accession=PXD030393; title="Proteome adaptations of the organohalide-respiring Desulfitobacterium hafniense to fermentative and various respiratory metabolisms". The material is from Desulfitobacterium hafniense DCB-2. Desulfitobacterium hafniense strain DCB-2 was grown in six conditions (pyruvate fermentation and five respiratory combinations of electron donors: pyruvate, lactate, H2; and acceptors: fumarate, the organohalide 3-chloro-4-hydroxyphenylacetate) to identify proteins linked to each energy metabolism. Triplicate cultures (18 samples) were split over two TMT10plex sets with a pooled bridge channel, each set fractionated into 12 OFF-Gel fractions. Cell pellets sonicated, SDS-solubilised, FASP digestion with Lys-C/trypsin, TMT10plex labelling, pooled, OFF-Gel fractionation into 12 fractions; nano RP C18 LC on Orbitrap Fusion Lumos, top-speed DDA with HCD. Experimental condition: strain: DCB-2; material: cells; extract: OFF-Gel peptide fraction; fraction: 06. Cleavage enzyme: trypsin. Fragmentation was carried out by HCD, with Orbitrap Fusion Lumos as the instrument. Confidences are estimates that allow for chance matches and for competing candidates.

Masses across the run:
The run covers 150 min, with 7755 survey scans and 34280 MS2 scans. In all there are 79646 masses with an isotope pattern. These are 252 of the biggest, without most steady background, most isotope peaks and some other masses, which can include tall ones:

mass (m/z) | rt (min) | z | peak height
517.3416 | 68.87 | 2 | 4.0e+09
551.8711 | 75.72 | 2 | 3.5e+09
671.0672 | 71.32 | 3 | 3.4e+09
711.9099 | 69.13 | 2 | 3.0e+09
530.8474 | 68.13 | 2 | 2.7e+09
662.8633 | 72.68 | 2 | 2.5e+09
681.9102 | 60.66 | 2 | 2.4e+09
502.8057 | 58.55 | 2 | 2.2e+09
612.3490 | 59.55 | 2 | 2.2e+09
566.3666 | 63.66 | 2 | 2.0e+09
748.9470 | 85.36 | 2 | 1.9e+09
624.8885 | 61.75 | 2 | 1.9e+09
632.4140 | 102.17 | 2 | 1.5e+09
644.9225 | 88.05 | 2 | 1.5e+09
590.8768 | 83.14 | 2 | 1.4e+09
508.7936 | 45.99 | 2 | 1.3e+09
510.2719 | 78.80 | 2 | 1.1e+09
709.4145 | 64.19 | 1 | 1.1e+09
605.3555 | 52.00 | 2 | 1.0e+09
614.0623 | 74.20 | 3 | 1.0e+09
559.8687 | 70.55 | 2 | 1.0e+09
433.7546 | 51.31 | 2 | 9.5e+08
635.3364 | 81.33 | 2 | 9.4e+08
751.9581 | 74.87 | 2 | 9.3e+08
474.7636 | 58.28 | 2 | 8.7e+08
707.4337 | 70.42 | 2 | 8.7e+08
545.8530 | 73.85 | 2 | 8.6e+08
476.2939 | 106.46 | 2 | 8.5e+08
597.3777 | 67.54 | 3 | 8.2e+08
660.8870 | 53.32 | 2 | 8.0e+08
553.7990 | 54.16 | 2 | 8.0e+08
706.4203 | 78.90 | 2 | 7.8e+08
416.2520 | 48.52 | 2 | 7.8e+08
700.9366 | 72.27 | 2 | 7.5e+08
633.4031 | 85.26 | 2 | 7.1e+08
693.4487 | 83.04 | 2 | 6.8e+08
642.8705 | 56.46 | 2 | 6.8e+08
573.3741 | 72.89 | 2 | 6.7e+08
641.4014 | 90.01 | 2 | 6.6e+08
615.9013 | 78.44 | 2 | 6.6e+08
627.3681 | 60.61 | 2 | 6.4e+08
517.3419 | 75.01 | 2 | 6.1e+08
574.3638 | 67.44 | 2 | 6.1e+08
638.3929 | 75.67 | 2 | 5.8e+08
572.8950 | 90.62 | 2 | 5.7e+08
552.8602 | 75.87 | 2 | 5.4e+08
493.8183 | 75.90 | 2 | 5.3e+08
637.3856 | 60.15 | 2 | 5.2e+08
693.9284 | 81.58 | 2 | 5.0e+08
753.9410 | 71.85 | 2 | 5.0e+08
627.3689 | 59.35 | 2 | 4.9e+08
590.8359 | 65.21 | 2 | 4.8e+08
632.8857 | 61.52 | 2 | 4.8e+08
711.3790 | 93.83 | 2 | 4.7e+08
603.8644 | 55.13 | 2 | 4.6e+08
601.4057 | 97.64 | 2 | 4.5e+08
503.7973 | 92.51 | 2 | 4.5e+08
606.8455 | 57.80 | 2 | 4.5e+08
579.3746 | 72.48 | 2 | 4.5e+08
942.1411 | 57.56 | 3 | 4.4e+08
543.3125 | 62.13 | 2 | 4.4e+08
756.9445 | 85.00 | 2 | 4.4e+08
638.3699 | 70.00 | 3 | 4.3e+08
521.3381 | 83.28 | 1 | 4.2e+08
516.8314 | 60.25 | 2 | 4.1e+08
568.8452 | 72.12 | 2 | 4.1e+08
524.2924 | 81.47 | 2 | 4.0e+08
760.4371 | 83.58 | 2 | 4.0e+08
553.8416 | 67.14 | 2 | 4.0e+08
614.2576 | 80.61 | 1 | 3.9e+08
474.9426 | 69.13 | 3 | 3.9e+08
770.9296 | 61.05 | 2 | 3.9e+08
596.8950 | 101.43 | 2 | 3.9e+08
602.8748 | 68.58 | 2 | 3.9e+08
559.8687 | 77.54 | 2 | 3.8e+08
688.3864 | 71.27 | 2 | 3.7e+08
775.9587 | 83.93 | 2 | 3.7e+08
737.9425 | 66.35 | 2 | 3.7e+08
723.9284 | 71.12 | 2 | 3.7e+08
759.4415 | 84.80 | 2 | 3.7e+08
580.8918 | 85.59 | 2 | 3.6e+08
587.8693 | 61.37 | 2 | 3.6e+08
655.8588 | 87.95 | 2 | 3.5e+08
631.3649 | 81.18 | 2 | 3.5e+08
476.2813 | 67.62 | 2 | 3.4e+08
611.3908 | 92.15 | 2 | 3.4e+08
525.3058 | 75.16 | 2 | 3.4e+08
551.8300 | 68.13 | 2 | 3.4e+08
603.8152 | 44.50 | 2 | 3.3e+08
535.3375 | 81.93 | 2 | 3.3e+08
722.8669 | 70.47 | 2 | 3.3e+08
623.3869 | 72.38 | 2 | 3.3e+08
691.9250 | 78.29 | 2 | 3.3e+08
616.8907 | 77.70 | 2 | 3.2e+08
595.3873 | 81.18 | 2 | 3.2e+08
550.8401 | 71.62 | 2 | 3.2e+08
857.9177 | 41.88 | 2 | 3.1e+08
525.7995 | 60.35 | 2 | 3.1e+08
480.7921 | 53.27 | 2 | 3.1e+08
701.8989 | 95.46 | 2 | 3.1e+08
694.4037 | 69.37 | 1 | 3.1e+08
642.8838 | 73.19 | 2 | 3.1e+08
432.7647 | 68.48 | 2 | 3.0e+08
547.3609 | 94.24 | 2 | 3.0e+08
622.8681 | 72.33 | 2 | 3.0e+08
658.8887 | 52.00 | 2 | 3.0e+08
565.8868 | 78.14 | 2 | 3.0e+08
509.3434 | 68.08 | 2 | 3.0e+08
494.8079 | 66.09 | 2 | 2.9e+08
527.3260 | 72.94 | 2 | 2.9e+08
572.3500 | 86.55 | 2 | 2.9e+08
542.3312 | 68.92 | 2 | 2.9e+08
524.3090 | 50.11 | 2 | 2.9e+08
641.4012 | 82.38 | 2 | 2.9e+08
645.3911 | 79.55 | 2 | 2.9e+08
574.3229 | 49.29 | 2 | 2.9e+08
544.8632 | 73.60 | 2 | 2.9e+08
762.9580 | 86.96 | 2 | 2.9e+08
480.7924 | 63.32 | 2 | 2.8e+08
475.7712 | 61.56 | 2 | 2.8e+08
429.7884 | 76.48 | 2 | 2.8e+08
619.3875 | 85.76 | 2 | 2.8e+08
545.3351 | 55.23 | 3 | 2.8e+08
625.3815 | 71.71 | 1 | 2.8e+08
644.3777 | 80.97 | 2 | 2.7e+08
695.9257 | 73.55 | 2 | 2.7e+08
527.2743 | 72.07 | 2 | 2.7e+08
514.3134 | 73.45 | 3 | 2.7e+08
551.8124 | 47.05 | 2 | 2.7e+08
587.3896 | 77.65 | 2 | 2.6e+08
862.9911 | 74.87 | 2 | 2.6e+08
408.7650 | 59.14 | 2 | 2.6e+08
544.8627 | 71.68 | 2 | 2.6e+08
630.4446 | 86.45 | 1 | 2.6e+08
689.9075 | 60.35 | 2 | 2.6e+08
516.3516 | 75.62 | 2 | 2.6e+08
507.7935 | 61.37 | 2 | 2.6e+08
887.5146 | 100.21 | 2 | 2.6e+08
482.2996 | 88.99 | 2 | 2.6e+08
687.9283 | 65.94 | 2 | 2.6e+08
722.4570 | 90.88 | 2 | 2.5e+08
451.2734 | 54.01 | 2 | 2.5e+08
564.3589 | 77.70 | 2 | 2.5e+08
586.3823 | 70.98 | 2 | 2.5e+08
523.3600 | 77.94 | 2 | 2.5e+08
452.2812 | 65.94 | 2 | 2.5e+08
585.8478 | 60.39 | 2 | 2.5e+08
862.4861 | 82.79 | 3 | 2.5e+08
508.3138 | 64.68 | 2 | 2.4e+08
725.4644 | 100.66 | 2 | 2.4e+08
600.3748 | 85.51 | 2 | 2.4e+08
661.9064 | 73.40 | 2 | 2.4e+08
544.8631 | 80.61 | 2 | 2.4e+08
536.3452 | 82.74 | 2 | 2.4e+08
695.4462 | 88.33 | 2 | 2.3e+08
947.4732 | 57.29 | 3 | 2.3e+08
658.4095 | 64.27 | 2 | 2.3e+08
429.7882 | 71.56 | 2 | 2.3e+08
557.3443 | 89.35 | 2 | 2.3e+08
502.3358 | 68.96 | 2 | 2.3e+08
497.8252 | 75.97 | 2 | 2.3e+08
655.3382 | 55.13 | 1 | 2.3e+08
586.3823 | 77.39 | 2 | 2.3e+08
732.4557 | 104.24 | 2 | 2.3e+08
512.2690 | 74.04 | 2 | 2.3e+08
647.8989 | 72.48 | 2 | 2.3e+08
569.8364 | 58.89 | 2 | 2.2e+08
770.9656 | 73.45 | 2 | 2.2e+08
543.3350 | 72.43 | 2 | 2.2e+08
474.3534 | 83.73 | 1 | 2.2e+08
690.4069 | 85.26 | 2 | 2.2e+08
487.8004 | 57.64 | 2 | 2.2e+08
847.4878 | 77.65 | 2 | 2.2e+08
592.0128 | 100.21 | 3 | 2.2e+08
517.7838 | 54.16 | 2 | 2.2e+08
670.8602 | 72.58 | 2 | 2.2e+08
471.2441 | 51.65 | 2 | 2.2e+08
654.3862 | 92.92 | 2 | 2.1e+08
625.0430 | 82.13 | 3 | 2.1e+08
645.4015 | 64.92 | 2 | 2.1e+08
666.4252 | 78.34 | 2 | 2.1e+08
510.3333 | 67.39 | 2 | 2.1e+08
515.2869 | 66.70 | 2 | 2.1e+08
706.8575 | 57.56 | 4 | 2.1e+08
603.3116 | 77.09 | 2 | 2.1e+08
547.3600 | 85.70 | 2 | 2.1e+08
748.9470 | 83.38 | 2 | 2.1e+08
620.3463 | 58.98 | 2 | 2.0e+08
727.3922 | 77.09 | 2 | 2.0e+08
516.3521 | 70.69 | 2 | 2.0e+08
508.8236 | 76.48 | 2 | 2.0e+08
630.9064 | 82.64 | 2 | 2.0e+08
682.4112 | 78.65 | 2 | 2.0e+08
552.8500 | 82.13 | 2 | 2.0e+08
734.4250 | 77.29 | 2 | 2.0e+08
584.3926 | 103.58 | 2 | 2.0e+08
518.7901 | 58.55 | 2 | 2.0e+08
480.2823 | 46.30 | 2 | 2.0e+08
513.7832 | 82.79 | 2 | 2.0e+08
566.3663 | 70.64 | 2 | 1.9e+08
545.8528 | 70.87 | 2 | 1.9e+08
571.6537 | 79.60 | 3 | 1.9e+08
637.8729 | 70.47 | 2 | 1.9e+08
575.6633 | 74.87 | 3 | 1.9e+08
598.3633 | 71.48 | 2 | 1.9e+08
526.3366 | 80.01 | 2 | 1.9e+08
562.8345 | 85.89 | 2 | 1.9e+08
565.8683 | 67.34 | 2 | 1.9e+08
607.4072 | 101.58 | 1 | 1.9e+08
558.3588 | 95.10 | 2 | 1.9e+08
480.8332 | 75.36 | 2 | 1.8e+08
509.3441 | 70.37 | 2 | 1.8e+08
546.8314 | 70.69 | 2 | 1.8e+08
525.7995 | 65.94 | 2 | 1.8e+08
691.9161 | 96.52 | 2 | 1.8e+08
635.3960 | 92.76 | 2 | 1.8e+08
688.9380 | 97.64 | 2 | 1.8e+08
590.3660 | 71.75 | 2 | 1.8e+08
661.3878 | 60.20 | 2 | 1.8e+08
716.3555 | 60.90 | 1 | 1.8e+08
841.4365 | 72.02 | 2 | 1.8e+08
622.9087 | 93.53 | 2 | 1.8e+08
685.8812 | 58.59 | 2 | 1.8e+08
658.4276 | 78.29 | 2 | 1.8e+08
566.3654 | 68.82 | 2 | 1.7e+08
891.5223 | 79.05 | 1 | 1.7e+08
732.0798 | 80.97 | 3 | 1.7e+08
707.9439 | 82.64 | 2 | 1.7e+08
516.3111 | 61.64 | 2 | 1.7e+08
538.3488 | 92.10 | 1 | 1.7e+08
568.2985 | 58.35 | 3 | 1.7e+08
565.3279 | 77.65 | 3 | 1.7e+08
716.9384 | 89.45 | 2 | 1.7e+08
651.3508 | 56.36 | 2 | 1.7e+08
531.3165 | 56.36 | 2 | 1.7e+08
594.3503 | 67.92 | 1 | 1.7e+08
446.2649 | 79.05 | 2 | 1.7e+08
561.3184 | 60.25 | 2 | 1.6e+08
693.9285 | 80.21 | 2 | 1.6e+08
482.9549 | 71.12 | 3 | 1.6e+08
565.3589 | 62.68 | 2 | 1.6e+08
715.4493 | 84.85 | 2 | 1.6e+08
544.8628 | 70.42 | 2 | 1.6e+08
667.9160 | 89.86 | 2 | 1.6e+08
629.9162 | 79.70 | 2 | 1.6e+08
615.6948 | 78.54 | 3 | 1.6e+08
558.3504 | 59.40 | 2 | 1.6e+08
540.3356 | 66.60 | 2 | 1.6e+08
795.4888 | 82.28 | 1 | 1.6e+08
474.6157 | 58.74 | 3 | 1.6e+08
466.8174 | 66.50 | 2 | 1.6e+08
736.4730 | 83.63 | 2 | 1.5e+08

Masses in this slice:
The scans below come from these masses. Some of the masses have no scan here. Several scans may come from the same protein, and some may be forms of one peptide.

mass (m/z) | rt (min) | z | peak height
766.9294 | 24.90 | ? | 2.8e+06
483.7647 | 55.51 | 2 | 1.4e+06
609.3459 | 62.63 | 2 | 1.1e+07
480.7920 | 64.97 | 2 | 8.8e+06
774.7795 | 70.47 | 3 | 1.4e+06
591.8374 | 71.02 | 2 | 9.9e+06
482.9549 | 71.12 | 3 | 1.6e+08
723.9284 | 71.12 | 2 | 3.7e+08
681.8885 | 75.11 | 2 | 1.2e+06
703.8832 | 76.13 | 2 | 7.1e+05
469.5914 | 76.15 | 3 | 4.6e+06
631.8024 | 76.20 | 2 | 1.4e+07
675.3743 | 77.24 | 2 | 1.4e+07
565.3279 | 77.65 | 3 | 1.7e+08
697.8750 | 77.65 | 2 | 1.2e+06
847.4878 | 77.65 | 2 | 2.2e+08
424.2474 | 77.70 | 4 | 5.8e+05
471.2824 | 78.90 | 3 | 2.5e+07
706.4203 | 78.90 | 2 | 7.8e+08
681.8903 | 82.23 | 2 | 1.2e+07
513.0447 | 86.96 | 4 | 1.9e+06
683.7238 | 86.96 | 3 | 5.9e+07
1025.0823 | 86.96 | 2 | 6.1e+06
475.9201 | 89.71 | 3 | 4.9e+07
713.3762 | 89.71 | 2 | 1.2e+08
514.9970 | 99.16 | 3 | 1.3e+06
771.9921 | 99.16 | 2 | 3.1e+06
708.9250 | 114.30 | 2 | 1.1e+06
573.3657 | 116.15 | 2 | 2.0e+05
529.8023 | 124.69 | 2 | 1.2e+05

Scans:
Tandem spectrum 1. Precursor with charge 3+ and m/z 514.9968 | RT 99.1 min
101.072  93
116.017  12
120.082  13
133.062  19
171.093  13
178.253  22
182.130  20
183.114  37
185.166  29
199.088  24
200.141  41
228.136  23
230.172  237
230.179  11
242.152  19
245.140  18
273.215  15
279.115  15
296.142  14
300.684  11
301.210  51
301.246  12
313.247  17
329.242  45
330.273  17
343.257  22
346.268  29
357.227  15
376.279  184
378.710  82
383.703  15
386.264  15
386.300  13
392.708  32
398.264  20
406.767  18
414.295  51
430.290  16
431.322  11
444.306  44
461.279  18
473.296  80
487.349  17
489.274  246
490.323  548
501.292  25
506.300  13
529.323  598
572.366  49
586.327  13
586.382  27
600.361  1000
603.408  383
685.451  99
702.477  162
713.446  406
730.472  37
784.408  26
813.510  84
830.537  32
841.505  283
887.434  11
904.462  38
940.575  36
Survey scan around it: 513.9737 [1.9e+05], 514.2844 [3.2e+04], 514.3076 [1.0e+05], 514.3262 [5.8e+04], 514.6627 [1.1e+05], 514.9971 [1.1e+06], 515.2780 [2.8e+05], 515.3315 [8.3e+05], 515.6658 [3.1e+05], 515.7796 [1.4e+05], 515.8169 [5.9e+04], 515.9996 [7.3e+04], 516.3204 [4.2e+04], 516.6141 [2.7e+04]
Suggested sequence: [+229.1629]-ALDAIQVLNK[+229.1629]
Reliability: secure, 99%
Matched peaks:
600.361  b4
529.323  b3
490.323  y2
713.446  b5
603.408  y3
841.505  b6
230.172  intact tag
376.279  y1
702.477  y4
685.451  y4-NH3
101.072  Imm-Q
813.510  y5-NH3
473.296  y2-NH3
301.210  b1
414.295  b2
572.366  a4
200.141  internal-QV-CO
940.575  b7
830.537  y5
586.382  y3-NH3
228.136  internal-QV
242.152  internal-IQ
273.215  a1
386.300  a2

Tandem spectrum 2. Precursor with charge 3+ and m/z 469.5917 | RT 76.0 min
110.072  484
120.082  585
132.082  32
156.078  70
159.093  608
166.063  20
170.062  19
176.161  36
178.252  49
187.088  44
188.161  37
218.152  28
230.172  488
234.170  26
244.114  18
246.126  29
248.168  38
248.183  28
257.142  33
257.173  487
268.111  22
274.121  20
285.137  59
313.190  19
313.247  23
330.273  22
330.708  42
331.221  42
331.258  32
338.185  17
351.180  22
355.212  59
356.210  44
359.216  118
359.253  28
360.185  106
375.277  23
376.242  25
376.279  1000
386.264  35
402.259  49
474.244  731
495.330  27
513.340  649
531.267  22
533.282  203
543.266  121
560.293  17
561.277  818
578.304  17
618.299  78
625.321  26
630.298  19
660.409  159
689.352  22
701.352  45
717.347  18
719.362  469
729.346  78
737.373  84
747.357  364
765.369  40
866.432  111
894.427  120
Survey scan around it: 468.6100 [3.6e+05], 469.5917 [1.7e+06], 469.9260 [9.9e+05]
Suggested sequence: [+229.1629]-EDSWFHK[+229.1629]
Reliability: secure, 99%
Matched peaks:
376.279  y1
561.277  b3
474.244  b2
513.340  y2
159.093  Imm-W
120.082  Imm-F
230.172  intact tag
257.173  y2++
110.072  Imm-H
719.362  a4
747.357  b4
533.282  a3
660.409  y3
543.266  b3-H2O
894.427  b5
359.216  b1
866.432  a5
729.346  b4-H2O
285.137  internal-FH
331.221  a1
330.708  y3++
257.142  internal-FH-CO
246.126  internal-SW-CO
359.253  y1-NH3
495.330  y2-H2O
274.121  internal-SW

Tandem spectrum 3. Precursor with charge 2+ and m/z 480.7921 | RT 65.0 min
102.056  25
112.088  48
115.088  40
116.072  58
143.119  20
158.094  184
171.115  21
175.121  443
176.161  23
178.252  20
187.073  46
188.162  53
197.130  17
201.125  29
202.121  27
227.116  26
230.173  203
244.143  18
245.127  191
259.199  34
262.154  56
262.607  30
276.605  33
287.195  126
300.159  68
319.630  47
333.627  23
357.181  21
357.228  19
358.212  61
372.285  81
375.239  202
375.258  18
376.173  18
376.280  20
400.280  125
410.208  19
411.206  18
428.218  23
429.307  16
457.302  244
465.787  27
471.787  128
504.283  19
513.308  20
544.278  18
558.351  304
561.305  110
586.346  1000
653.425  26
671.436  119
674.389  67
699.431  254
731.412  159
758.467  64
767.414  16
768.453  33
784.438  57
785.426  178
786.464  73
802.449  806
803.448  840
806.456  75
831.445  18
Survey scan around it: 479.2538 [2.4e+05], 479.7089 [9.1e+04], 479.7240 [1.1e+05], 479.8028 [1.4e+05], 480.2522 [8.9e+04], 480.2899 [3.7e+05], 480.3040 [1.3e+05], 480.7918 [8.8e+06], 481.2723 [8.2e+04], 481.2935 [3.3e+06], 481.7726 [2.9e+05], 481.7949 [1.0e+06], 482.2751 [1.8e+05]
Suggested sequence: [+229.1629]-GLGELSR
Reliability: secure, 99%
Matched peaks:
586.346  b4
175.121  y1
558.351  a4
699.431  b5
457.302  b3
230.173  intact tag
375.239  y3
245.127  y2-NH3
158.094  y1-NH3
471.787  parent-H2O++
287.195  b1
400.280  b2
671.436  a5
561.305  y5
372.285  a2
786.464  b6
300.159  internal-LGE
674.389  y6
758.467  a6
358.212  y3-NH3
262.154  y2
112.088  Imm-R-NH3
187.073  internal-GE
259.199  a1
768.453  b6-H2O
201.125  internal-LS
102.056  Imm-E
171.115  internal-LG
143.119  internal-LG-CO
357.228  y3-H2O
504.283  y4
244.143  y2-H2O
544.278  y5-NH3
429.307  a3

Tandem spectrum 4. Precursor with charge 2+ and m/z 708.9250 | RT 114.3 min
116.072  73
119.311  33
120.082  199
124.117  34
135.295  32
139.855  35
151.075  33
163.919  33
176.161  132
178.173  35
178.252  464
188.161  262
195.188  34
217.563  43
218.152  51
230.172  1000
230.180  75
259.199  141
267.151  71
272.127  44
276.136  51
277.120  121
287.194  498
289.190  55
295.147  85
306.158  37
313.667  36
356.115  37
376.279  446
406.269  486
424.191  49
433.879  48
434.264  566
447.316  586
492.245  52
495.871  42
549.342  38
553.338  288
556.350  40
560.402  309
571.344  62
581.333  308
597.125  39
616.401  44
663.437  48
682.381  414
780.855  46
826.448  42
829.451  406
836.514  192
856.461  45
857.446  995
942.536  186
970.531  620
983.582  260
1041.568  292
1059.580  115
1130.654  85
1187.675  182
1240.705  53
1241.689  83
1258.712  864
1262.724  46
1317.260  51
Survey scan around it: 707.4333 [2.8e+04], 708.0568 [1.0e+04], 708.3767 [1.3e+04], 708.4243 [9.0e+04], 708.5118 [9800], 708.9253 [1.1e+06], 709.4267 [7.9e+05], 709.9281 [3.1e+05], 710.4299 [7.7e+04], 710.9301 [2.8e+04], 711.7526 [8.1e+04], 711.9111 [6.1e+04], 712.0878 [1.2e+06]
Suggested sequence: [+229.1629]-GFFQ[+0.9840]FIAK[+229.1629]
Reliability: secure, 98%
Matched peaks:
230.172  intact tag
857.446  b5
970.531  b6
447.316  y2
434.264  b2
287.194  b1
406.269  a2
376.279  y1
829.451  a5
560.402  y3
581.333  b3
1041.568  b7
553.338  a3
983.582  y6
120.082  Imm-F
836.514  y5
942.536  a6
259.199  a1
277.120  internal-FQ[+0.9840]
1130.654  y7
295.147  internal-FF
267.151  internal-FF-CO
424.191  internal-FFQ[+0.9840]

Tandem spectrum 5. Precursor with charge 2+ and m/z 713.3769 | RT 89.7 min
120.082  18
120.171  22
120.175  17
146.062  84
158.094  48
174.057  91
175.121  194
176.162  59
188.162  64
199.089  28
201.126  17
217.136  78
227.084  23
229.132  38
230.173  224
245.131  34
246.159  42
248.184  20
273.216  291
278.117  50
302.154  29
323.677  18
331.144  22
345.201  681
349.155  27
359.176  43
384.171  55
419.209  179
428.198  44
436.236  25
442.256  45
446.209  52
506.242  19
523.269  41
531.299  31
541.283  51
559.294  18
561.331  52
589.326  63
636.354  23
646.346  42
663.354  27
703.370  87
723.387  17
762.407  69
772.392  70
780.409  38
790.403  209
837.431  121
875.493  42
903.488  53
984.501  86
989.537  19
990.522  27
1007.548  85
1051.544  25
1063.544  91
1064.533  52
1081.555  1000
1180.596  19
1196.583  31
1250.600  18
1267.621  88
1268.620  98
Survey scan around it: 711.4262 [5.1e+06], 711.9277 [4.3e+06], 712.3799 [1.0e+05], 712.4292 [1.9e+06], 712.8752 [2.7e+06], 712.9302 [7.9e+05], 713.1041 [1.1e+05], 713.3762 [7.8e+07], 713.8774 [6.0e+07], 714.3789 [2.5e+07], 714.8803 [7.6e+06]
Suggested sequence: [+229.1629]-DPFGGSISW[+3.9949]AR
Reliability: probable, 90%
Matched peaks:
1081.555  y10
345.201  b1
230.173  intact tag
790.403  b6
175.121  y1
419.209  y3-NH3
837.431  y8
1063.544  y10-H2O
703.370  b5
984.501  y9
217.136  internal-PF-CO
772.392  b6-H2O
762.407  a6
589.326  b3
903.488  b7
1064.533  y10-NH3
446.209  internal-PFGGS
561.331  a3
541.283  y10++
278.117  internal-SW[+3.9949]
158.094  y1-NH3
442.256  b2
359.176  internal-PFGG
646.346  b4
875.493  a7
246.159  y2
523.269  y4
229.132  y2-NH3
780.409  y7
245.131  internal-PF
302.154  internal-PFG
349.155  internal-SW[+3.9949]A
990.522  b8
436.236  y3
636.354  y5
331.144  internal-SW[+3.9949]A-H2O
506.242  y4-NH3
1180.596  b9
559.294  internal-PFGGSI
120.082  Imm-F
201.126  internal-SI
723.387  y6

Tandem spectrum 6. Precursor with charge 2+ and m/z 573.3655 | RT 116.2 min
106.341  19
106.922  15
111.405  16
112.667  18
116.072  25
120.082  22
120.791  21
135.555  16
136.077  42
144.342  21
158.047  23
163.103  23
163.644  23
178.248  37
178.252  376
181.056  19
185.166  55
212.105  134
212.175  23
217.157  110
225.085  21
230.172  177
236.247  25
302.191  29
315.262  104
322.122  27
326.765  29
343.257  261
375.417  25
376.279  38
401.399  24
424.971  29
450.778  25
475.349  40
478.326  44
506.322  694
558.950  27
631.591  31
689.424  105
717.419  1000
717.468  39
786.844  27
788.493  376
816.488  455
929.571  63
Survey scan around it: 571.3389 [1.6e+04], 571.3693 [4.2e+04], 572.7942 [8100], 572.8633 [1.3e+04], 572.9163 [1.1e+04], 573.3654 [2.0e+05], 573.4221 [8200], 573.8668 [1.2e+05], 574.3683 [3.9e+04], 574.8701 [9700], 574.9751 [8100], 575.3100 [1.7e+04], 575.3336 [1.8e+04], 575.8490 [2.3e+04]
Suggested sequence: [+229.1629]-IYPNVIVV
Reliability: probable, 95%
Matched peaks:
717.419  b4
506.322  b2
816.488  b5
788.493  a5
343.257  b1
230.172  intact tag
212.105  internal-PN
217.157  y2
689.424  a4
315.262  a1
929.571  b6
478.326  a2
136.077  Imm-Y

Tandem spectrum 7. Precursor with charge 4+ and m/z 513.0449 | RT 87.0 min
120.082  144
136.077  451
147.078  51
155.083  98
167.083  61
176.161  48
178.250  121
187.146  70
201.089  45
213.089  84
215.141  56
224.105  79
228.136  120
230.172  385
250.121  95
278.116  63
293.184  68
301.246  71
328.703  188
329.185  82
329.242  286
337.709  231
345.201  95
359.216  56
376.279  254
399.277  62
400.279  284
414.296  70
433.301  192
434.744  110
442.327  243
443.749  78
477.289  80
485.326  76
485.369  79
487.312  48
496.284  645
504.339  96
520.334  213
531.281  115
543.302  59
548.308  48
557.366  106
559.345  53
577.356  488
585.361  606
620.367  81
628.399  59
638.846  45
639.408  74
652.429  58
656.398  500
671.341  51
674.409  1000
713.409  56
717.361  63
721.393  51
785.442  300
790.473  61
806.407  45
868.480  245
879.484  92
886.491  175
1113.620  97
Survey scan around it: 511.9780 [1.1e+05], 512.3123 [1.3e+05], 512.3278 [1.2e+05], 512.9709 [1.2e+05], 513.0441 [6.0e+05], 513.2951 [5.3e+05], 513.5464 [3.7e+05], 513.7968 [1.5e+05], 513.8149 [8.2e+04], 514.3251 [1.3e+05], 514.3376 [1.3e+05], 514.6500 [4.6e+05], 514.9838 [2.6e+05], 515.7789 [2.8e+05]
Suggested sequence: [+229.1629]-VANAAETLNYVPGSGK[+229.1629]
Reliability: secure, 99%
Matched peaks:
674.409  y5
585.361  b4
656.398  b5
577.356  y4
136.077  Imm-Y
230.172  intact tag
785.442  b6
329.242  b1
400.279  b2
376.279  y1
868.480  b7-H2O
337.709  y5++
520.334  y3
433.301  y2
328.703  y5-H2O++
886.491  b7
228.136  internal-LN
557.366  a4
155.083  internal-PG
1113.620  b9
250.121  internal-NY-CO
329.185  internal-TLN
301.246  a1
187.146  internal-TL-CO
278.116  internal-NY
628.399  a5
215.141  internal-TL
559.345  y4-H2O
201.089  internal-AE

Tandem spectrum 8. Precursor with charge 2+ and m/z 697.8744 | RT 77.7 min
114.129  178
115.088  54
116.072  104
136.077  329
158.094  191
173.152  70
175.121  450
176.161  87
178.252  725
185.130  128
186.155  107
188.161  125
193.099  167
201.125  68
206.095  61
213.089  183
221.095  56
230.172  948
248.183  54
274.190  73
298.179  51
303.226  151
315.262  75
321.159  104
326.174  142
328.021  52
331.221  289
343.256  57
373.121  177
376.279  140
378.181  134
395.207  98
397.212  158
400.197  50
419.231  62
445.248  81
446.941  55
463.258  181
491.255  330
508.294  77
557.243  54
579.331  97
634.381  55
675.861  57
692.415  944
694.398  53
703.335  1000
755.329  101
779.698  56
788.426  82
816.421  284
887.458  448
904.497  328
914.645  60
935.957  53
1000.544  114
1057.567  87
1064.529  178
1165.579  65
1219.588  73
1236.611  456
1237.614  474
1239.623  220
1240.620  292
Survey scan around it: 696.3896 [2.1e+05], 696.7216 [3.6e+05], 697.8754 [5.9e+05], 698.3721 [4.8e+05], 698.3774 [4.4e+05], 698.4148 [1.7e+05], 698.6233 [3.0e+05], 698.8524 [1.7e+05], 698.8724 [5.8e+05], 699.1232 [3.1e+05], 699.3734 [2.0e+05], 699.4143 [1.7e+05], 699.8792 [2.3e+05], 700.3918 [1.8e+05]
Suggested sequence: [+229.1629]-TC[+57.0215]PDIALGYR
Reliability: secure, 99%
Matched peaks:
703.335  b4
230.172  intact tag
692.415  y6
175.121  y1
887.458  b6
491.255  b2
136.077  Imm-Y
904.497  y8
331.221  b1
816.421  b5
158.094  y1-NH3
213.089  internal-PD
463.258  a2
1064.529  y9
373.121  internal-C[+57.0215]PD
193.099  internal-GY-CO
397.212  internal-PDIA
303.226  a1
326.174  internal-PDI
378.181  y3-NH3
185.130  internal-IA
1000.544  b7
321.159  y2-NH3
395.207  y3
579.331  y5
1057.567  b8
788.426  a5
508.294  y4
221.095  internal-GY

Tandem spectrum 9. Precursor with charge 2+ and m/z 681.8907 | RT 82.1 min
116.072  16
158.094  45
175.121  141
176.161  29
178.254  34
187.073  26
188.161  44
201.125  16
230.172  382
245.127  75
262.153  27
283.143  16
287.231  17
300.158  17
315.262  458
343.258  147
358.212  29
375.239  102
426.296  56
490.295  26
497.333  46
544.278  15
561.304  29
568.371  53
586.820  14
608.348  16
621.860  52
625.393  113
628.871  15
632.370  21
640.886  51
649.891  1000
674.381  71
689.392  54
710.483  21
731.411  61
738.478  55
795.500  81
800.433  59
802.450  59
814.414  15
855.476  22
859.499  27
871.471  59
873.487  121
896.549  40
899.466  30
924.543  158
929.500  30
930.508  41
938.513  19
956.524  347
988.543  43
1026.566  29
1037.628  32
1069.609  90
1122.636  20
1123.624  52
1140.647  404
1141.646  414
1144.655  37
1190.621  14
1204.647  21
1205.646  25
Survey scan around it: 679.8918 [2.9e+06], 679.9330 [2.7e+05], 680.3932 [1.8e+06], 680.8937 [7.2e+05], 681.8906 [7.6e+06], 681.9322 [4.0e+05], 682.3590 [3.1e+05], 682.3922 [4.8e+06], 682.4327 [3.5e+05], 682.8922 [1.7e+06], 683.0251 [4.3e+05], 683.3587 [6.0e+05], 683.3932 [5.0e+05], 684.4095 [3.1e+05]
Compared with scan 3, this peptide measures about 402.20 Da heavier. The peaks in common include that scan's y1, y2, y3 and y5. Moved by the same mass: scan 3's b1 to 689.392 (b5 here), b3 to 859.499 (b7 here), b4 to 988.543 (b8 here).
Suggested sequence: [+229.1629]-IM[+15.9949]AAGLGELSR
Reliability: secure, 99%
Matched peaks:
649.891  parent-CH4SO++
315.262  a1
230.172  intact tag
956.524  y10-CH4SO
924.543  b8-CH4SO
343.258  b1
175.121  y1
873.487  y9
625.393  b5-CH4SO
375.239  y3
795.500  b7-CH4SO
245.127  y2-NH3
731.411  y7
802.450  y8
426.296  b2-CH4SO
738.478  b6-CH4SO
689.392  b5
568.371  b4-CH4SO
497.333  b3-CH4SO
158.094  y1-NH3
988.543  b8
1037.628  b9-CH4SO
358.212  y3-NH3
561.304  y5
262.153  y2
859.499  b7
490.295  b2
855.476  y9-H2O
632.370  b4
300.158  internal-LGE
544.278  y5-NH3

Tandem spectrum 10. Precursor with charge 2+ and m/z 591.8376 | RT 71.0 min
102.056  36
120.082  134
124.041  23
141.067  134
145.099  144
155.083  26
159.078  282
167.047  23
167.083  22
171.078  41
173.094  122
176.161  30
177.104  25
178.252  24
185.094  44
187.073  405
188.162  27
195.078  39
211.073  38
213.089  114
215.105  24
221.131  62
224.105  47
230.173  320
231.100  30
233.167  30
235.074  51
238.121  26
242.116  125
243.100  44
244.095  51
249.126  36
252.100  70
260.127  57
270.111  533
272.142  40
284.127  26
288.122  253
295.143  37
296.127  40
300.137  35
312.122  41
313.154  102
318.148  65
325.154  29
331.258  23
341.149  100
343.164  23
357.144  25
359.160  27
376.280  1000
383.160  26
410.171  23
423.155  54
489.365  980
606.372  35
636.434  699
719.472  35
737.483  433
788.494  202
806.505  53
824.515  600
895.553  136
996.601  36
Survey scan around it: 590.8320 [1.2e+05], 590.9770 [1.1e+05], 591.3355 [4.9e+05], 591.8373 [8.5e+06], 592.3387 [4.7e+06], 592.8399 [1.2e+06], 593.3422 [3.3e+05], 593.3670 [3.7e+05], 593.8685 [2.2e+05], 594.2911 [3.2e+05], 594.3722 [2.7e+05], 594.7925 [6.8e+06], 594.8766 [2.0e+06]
Suggested sequence: GETASTFLK[+229.1629]
Reliability: secure, 99%
Matched peaks:
376.280  y1
489.365  y2
636.434  y3
824.515  y5
270.111  b3-H2O
737.483  y4
187.073  b2
230.173  intact tag
159.078  a2
288.122  b3
145.099  internal-TA-CO
895.553  y6
120.082  Imm-F
173.094  internal-TA
213.089  internal-ET-H2O
341.149  b4-H2O
221.131  internal-TF-CO
260.127  a3
806.505  y5-H2O
249.126  internal-TF
996.601  y7
102.056  Imm-E
719.472  y4-H2O
231.100  internal-ET
359.160  b4
155.083  internal-TA-H2O

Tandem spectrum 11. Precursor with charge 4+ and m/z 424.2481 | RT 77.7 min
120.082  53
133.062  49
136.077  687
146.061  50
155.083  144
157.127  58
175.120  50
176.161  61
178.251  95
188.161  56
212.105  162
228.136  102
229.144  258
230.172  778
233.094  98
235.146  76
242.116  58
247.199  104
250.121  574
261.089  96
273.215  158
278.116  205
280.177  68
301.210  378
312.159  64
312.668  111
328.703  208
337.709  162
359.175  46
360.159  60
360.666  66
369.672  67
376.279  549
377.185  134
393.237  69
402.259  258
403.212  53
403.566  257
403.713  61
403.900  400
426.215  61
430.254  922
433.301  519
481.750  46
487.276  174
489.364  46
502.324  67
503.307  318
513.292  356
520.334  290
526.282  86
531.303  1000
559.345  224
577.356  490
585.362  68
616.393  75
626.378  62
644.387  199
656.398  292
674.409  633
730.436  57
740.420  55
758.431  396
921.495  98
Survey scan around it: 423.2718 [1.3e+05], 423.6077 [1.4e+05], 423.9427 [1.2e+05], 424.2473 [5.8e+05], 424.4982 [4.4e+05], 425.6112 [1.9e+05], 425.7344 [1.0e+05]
Compared with scan 7, the neutral mass is about 355.19 Da lighter. The peaks in common include scan 7's y1, y2, y3, y4, y5 and y5++. Moved by the same mass: scan 7's b5 to 301.210 (b1 here), b6 to 430.254 (b2 here), b7 to 531.303 (b3 here), b9 to 758.431 (b5 here).
Suggested sequence: [+229.1629]-AETLNYVPGSGK[+229.1629]
Reliability: secure, 99%
Matched peaks:
531.303  b3
430.254  b2
230.172  intact tag
136.077  Imm-Y
674.409  y5
250.121  internal-NY-CO
376.279  y1
433.301  y2
577.356  y4
758.431  b5
301.210  b1
513.292  b3-H2O
503.307  a3
656.398  y5-H2O
520.334  y3
402.259  a2
559.345  y4-H2O
328.703  y5-H2O++
278.116  internal-NY
644.387  b4
337.709  y5++
273.215  a1
155.083  internal-PG
377.185  internal-NYV
228.136  internal-LN
921.495  b6
616.393  a4
280.177  y4-H2O++
502.324  y3-H2O
626.378  b4-H2O
242.116  internal-PGS
730.436  a5
740.420  b5-H2O

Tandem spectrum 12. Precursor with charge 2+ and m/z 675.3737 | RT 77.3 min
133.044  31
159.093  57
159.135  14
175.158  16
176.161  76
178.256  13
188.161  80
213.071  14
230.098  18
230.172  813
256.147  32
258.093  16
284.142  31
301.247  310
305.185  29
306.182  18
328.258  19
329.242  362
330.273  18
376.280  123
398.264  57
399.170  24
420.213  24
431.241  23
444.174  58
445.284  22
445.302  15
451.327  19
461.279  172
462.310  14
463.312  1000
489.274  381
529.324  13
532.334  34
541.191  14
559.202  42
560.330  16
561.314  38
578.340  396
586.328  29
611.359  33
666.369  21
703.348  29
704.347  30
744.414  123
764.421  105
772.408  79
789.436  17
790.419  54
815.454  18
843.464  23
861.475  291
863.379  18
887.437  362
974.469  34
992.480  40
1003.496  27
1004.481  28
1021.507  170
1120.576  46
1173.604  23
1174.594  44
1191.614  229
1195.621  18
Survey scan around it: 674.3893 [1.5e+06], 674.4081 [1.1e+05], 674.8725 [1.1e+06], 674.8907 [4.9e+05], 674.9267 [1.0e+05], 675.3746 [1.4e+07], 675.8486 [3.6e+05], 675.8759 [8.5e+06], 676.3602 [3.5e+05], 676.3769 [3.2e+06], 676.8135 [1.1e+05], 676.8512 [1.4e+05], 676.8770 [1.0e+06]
Suggested sequence: [+229.1629]-VC[+57.0215]PWN[+0.9840]SK[+229.1629]
Reliability: secure, 99%
Matched peaks:
463.312  y2
230.172  intact tag
578.340  y3
489.274  b2
887.437  b5
329.242  b1
301.247  a1
861.475  y5
461.279  a2
1021.507  y6
376.280  y1
744.414  a4
764.421  y4
772.408  b4
444.174  internal-C[+57.0215]PW
159.093  Imm-W
559.202  internal-C[+57.0215]PWN[+0.9840]
561.314  y3-NH3
974.469  b6
256.147  internal-PW-CO
284.142  internal-PW
133.044  Imm-C(cam)
586.328  b3
1004.481  y6-NH3
1003.496  y6-H2O
399.170  internal-PWN[+0.9840]
431.241  y5++
843.464  y5-H2O
666.369  parent-H2O++
230.098  internal-C[+57.0215]P-CO
258.093  internal-C[+57.0215]P
560.330  y3-H2O
445.302  y2-H2O

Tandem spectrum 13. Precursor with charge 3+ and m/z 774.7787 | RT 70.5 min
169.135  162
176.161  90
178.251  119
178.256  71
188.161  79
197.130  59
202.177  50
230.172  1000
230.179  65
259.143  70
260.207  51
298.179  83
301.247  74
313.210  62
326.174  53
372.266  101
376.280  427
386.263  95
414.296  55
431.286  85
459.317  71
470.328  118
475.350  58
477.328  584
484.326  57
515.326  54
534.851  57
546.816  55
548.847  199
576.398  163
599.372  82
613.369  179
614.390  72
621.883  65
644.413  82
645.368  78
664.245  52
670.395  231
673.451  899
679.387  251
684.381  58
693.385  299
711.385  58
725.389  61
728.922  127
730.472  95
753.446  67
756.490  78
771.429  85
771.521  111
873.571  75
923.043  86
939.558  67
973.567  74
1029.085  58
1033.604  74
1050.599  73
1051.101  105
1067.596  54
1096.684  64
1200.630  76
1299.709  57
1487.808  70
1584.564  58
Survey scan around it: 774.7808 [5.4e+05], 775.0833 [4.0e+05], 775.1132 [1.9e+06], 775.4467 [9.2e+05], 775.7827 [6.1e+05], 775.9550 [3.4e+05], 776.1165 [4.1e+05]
Suggested sequence: [+229.1629]-M[+15.9949]TK[+229.1629]PVEEC[+57.0215]VTPVTK[+229.1629]
Reliability: secure, 99%
Matched peaks:
230.172  intact tag
673.451  y4
477.328  y2
376.280  y1
576.398  y3
771.521  b3-CH4SO
923.043  y12++
298.179  internal-VTP
756.490  y5-H2O
645.368  b7++
873.571  y6
1033.604  y7
973.567  y13++
459.317  y2-H2O
1487.808  y11
753.446  parent-CH4SO+++
1096.684  b6-CH4SO
725.389  b8++
326.174  internal-PVE

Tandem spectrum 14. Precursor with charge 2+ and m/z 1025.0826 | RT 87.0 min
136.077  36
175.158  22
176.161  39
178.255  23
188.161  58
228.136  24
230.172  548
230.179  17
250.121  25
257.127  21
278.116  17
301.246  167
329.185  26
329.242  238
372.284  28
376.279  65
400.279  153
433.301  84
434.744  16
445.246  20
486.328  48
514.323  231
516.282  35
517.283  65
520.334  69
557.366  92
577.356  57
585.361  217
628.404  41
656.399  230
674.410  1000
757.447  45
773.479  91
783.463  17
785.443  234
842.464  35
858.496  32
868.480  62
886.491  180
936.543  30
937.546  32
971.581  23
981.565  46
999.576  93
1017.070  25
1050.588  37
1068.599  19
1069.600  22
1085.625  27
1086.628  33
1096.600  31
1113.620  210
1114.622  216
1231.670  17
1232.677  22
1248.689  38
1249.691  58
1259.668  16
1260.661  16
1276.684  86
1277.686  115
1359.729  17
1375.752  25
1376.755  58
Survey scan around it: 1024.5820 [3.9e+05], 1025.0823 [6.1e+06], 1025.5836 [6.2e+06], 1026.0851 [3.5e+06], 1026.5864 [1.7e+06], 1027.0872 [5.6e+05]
Same neutral mass as scan 7, in a different charge state and at about the same time. Recurring here: scan 7's b6, b7, b9, y1, y2, y3, y4 and y5.
Suggested sequence: [+229.1629]-VANAAETLNYVPGSGK[+229.1629]
Reliability: secure, 99%
Matched peaks:
674.410  y5
230.172  intact tag
329.242  b1
785.443  b6
514.323  b3
656.399  b5
585.361  b4
1114.622  b9 M+1
1113.620  b9
886.491  b7
301.246  a1
400.279  b2
1277.686  b10 M+1
999.576  b8
557.366  a4
773.479  y6
1276.684  b10
433.301  y2
520.334  y3
376.279  y1
517.283  y8-NH3++
868.480  b7-H2O
1249.691  a10 M+1
577.356  y4
486.328  a3
981.565  b8-H2O
757.447  a6
628.404  a5
1248.689  a10
1050.588  y8
136.077  Imm-Y
1086.628  a9 M+1
937.546  y7 M+1
858.496  a7
1096.600  b9-NH3
936.543  y7
372.284  a2
1085.625  a9
329.185  internal-TLN
1375.752  b11
250.121  internal-NY-CO
228.136  internal-LN
971.581  a8
257.127  internal-ANA
278.116  internal-NY
1260.661  b10-NH3 M+1
1259.668  b10-NH3

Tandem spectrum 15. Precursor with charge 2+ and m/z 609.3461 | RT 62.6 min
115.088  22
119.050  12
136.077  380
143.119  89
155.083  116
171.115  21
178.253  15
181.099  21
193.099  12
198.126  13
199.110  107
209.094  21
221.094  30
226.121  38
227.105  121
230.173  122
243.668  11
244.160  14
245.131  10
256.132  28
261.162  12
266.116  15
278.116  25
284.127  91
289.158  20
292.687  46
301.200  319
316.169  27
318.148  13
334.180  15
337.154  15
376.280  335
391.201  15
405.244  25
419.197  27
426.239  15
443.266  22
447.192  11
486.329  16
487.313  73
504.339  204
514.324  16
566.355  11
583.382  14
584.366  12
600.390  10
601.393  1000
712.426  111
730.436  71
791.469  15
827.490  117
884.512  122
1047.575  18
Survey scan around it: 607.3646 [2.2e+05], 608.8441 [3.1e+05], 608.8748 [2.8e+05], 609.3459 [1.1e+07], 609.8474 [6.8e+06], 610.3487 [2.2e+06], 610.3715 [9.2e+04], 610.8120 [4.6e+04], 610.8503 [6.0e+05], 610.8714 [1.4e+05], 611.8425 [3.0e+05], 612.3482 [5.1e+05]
Suggested sequence: GLYGPEPQK[+229.1629]
Reliability: secure, 99%
Matched peaks:
601.393  y3
136.077  Imm-Y
376.280  y1
504.339  y2
230.173  intact tag
884.512  y6
227.105  internal-PE
827.490  y5
155.083  internal-GP
712.426  y4-H2O
199.110  internal-PE-CO
284.127  internal-GPE
143.119  a2
487.313  y2-NH3
730.436  y4
226.121  internal-PQ
221.094  internal-YG
316.169  b3-H2O
405.244  y5-H2O++
209.094  internal-PE-H2O
171.115  b2
1047.575  y7
486.329  y2-H2O
266.116  internal-GPE-H2O
391.201  b4
334.180  b3
583.382  y3-H2O
198.126  internal-PQ-CO
318.148  internal-YGP
193.099  internal-YG-CO
584.366  y3-NH3
447.192  internal-YGPE

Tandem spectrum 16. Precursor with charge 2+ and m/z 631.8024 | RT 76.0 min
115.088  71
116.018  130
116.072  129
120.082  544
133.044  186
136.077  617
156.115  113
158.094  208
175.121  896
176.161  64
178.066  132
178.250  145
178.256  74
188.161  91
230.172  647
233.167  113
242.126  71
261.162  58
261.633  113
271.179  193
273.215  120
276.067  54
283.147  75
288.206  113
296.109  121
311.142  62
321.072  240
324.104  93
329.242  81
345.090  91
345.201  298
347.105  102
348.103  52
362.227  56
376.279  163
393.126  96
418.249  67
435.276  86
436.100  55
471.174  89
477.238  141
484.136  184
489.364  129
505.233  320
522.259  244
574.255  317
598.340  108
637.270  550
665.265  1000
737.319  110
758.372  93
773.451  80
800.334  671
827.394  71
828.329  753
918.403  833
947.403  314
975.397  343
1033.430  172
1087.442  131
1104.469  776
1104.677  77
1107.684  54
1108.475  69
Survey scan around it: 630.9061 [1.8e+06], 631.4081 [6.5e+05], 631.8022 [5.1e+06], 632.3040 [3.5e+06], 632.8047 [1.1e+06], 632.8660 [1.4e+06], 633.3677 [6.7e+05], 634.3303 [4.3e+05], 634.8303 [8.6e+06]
Suggested sequence: [+229.1629]-DC[+57.0215]C[+57.0215]YFLR
Reliability: secure, 99%
Matched peaks:
665.265  b3
175.121  y1
918.403  y6
828.329  b4
800.334  a4
230.172  intact tag
136.077  Imm-Y
637.270  a3
120.082  Imm-F
975.397  b5
505.233  b2
947.403  a5
345.201  b1
321.072  internal-C[+57.0215]C[+57.0215]
158.094  y1-NH3
271.179  y2-NH3
133.044  Imm-C(cam)
484.136  internal-C[+57.0215]C[+57.0215]Y
477.238  a2
296.109  internal-C[+57.0215]Y-CO
288.206  y2
233.167  internal-FL-CO
598.340  y4
758.372  y5
324.104  internal-C[+57.0215]Y
471.174  internal-C[+57.0215]YF
435.276  y3
283.147  internal-YF-CO
418.249  y3-NH3
311.142  internal-YF
261.162  internal-FL

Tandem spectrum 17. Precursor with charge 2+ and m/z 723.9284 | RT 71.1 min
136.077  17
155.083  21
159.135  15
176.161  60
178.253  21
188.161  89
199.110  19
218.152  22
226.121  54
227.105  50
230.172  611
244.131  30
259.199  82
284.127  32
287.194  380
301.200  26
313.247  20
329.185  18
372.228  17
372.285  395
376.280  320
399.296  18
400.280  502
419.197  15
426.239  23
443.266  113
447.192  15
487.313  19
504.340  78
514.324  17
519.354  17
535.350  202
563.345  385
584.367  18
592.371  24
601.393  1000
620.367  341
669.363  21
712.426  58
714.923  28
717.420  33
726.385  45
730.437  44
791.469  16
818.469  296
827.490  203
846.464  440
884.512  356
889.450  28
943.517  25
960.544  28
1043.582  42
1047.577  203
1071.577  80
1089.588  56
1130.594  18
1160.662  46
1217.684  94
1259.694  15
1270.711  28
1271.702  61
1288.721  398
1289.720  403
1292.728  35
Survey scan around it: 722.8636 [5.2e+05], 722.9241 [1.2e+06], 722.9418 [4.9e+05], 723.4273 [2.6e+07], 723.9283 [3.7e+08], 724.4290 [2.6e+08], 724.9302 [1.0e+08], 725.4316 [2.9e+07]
Against scan 15, the neutral mass is about 229.16 Da heavier. Recurring here: that scan's y1, y2, y3, y4, y5, y6 and y7. Moved by the same mass: scan 15's b2 to 400.280, b3 to 563.345, b4 to 620.367.
Suggested sequence: [+229.1629]-GLYGPEPQK[+229.1629]
Reliability: secure, 99%
Matched peaks:
601.393  y3
230.172  intact tag
400.280  b2
846.464  b6
372.285  a2
563.345  b3
287.194  b1
884.512  y6
620.367  b4
376.280  y1
818.469  a6
827.490  y5
1047.577  y7
535.350  a3
259.199  a1
1071.577  b8
504.340  y2
712.426  y4-H2O
226.121  internal-PQ
227.105  internal-PE
1160.662  y8
730.437  y4
1043.582  a8
717.420  b5
284.127  internal-GPE
714.923  parent-H2O++
943.517  b7
592.371  a4
155.083  internal-GP
487.313  y2-NH3
199.110  internal-PE-CO
584.367  y3-NH3
136.077  Imm-Y
447.192  internal-YGPE

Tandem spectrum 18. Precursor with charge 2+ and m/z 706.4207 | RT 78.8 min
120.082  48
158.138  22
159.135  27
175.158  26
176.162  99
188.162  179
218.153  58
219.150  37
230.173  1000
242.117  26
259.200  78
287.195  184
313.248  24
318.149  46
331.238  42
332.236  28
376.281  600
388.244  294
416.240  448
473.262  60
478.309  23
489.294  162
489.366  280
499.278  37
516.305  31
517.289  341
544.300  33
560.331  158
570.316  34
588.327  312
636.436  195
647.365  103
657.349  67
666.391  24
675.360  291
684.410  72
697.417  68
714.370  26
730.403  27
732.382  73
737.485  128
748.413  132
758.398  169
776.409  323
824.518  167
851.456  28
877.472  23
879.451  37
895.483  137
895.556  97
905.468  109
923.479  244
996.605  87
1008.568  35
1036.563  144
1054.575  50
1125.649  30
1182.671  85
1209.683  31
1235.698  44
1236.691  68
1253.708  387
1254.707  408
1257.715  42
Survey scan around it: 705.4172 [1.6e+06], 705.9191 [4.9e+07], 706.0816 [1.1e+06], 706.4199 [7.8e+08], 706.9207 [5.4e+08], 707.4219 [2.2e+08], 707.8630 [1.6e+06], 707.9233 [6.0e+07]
Against scan 10, this peptide measures about 229.17 Da heavier. The peaks in common include that scan's y1, y2, y3, y4, y5, y6 and y7. Moved by the same mass: scan 10's b2 to 416.240, b3 to 517.289, b4 to 588.327.
Suggested sequence: [+229.1629]-GETASTFLK[+229.1629]
Reliability: secure, 99%
Matched peaks:
230.173  intact tag
376.281  y1
416.240  b2
517.289  b3
776.409  b6
588.327  b4
388.244  a2
675.360  b5
489.366  y2
923.479  b7
636.436  y3
287.195  b1
758.398  b6-H2O
824.518  y5
489.294  a3
560.331  a4
1036.563  b8
895.483  a7
748.413  a6
737.485  y4
905.468  b7-H2O
647.365  a5
895.556  y6
996.605  y7
259.200  a1
697.417  parent-H2O++
657.349  b5-H2O
120.082  Imm-F
499.278  b3-H2O
1008.568  a8
570.316  b4-H2O
1125.649  y8

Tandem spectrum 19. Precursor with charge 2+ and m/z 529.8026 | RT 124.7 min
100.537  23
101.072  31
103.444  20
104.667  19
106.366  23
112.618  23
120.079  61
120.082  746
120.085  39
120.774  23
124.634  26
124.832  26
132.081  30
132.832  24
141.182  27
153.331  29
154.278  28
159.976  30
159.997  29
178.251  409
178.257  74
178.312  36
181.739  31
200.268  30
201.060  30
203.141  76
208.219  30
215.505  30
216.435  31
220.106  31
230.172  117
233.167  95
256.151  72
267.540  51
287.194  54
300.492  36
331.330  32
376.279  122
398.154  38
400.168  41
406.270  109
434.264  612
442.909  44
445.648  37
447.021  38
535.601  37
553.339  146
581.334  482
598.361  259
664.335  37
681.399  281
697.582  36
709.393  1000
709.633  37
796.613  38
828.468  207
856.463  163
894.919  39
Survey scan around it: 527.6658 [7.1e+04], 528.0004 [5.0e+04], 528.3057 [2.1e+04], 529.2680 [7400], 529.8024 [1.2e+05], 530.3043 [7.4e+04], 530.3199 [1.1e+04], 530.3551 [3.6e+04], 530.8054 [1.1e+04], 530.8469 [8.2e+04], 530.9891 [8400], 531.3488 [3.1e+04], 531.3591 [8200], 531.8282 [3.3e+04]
Against scan 4, this peptide measures about 358.24 Da lighter. Recurring here: that scan's b1, b2 and b3.
Suggested sequence: [+229.1629]-GFFQFIA
Reliability: probable, 85%
Matched peaks:
709.393  b4
120.082  Imm-F
434.264  b2
581.334  b3
681.399  a4
828.468  a5
856.463  b5
553.339  a3
230.172  intact tag
406.270  a2
203.141  y2
287.194  b1
101.072  Imm-Q

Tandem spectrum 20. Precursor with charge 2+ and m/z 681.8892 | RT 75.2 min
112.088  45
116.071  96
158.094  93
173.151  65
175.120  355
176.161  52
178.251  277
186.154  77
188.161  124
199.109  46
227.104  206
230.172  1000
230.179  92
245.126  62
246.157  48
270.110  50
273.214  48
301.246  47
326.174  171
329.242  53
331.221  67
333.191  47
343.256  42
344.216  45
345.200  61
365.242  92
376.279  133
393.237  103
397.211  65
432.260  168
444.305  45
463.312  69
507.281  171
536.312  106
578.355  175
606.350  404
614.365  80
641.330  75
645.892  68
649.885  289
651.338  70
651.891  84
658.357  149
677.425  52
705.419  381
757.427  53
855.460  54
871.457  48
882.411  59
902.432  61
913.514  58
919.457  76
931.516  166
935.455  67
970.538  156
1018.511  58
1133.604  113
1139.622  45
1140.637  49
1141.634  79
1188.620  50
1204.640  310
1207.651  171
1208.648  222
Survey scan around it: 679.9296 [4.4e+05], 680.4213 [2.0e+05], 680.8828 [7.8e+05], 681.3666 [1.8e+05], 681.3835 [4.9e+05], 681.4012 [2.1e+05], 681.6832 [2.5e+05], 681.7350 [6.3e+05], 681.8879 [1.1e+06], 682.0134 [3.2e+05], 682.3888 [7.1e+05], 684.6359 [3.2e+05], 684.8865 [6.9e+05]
Suggested sequence: [+229.1629]-YGGVVPEVASR
Reliability: secure, 99%
Matched peaks:
230.172  intact tag
606.350  b4
705.419  b5
175.120  y1
578.355  a4
326.174  internal-VPE
507.281  b3
432.260  y4
931.516  b7
970.538  y10
658.357  y6
393.237  b1
158.094  y1-NH3
365.242  a1
641.330  y6-NH3
397.211  internal-PEVA
245.126  y2-NH3
913.514  y9
757.427  y7
677.425  a5
333.191  y3
112.088  Imm-R-NH3

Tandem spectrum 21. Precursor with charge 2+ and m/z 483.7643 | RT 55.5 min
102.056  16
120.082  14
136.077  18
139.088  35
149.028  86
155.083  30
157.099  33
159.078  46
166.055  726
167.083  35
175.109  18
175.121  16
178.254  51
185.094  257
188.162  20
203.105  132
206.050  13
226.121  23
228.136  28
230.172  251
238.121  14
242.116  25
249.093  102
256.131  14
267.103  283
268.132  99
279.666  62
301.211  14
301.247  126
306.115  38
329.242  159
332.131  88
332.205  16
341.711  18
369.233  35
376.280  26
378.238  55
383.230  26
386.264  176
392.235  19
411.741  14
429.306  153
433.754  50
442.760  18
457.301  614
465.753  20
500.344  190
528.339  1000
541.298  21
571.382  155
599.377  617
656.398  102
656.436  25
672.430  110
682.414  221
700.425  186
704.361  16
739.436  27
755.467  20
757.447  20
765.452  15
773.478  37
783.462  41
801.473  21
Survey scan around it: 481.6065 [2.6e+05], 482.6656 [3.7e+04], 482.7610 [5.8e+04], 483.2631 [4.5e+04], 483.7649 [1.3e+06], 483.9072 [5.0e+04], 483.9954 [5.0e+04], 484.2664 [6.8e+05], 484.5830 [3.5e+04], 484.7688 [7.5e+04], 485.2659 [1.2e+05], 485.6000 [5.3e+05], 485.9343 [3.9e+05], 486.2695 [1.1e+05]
Suggested sequence: [+229.1629]-VGAAATTM[+15.9949]
Reliability: secure, 99%
Matched peaks:
528.339  b4
166.055  y1
599.377  b5
457.301  b3
267.103  y2
230.172  intact tag
682.414  b6-H2O
500.344  a4
700.425  b6
386.264  b2
329.242  b1
571.382  a5
429.306  a3
203.105  y2-CH4SO
301.247  a1
672.430  a6
249.093  y2-H2O
783.462  b7-H2O
773.478  a7
801.473  b7
102.056  y1-CH4SO

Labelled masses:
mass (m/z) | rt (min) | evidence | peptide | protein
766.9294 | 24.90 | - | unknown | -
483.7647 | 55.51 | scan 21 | [+229.1629]-VGAAATTM[+15.9949] | cprA
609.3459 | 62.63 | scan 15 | GLYGPEPQK[+229.1629] | cprA
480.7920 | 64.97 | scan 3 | [+229.1629]-GLGELSR | cprA
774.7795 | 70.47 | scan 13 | [+229.1629]-M[+15.9949]TK[+229.1629]PVEEC[+57.0215]VTPVTK[+229.1629] | cprA
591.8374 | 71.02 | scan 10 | GETASTFLK[+229.1629] | cprA
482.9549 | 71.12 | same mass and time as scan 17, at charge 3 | [+229.1629]-GLYGPEPQK[+229.1629] | cprA
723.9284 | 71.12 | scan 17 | [+229.1629]-GLYGPEPQK[+229.1629] | cprA
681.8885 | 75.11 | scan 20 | [+229.1629]-YGGVVPEVASR | tsaD
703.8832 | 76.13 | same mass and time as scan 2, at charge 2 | [+229.1629]-EDSWFHK[+229.1629] | cprA
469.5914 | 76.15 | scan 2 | [+229.1629]-EDSWFHK[+229.1629] | cprA
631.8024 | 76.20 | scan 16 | [+229.1629]-DC[+57.0215]C[+57.0215]YFLR | cprA
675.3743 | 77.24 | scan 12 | [+229.1629]-VC[+57.0215]PWN[+0.9840]SK[+229.1629] | cprA
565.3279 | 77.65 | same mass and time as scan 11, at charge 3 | [+229.1629]-AETLNYVPGSGK[+229.1629] | cprA
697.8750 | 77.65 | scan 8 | [+229.1629]-TC[+57.0215]PDIALGYR | Formylmethanofuran dehydrogenase subunit E region (B8FYU2)
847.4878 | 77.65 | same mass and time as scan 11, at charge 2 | [+229.1629]-AETLNYVPGSGK[+229.1629] | cprA
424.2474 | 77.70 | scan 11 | [+229.1629]-AETLNYVPGSGK[+229.1629] | cprA
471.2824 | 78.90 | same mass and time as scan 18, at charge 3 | [+229.1629]-GETASTFLK[+229.1629] | cprA
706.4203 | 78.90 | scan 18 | [+229.1629]-GETASTFLK[+229.1629] | cprA
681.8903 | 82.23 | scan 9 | [+229.1629]-IM[+15.9949]AAGLGELSR | cprA
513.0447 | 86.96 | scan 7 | [+229.1629]-VANAAETLNYVPGSGK[+229.1629] | cprA
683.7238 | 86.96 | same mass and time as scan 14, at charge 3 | [+229.1629]-VANAAETLNYVPGSGK[+229.1629] | cprA
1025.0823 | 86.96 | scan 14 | [+229.1629]-VANAAETLNYVPGSGK[+229.1629] | cprA
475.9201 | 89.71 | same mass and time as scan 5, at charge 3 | [+229.1629]-DPFGGSISW[+3.9949]AR | cprA
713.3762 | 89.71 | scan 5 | [+229.1629]-DPFGGSISW[+3.9949]AR | cprA
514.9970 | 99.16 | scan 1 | [+229.1629]-ALDAIQVLNK[+229.1629] | Formylmethanofuran dehydrogenase subunit E region (B8FYU2)
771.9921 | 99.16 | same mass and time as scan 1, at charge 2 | [+229.1629]-ALDAIQVLNK[+229.1629] | Formylmethanofuran dehydrogenase subunit E region (B8FYU2)
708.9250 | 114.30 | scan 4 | [+229.1629]-GFFQ[+0.9840]FIAK[+229.1629] | cprA
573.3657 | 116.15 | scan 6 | [+229.1629]-IYPNVIVV | cprA
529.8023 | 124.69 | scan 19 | [+229.1629]-GFFQFIA | cprA

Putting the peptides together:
- Scans 1 and 8: 2 peptides of Formylmethanofuran dehydrogenase subunit E region (Dhaf_2992, B8FYU2). These scans cover residues 18-27 and 56-65 of its 152 residues.
- Scans 2, 3, 4, 5, 6, 7, 9, 10, 11, 12, 13, 14, 15, 16, 17, 18, 19 and 21: 15 peptides of 3-chloro-4-hydroxyphenylacetate reductive dehalogenase (cprA, P81594). These scans cover residues 20-27, 39-54, 105-132, 164-170, 196-217, 281-291, 386-399 and 408-416 of its 445 residues.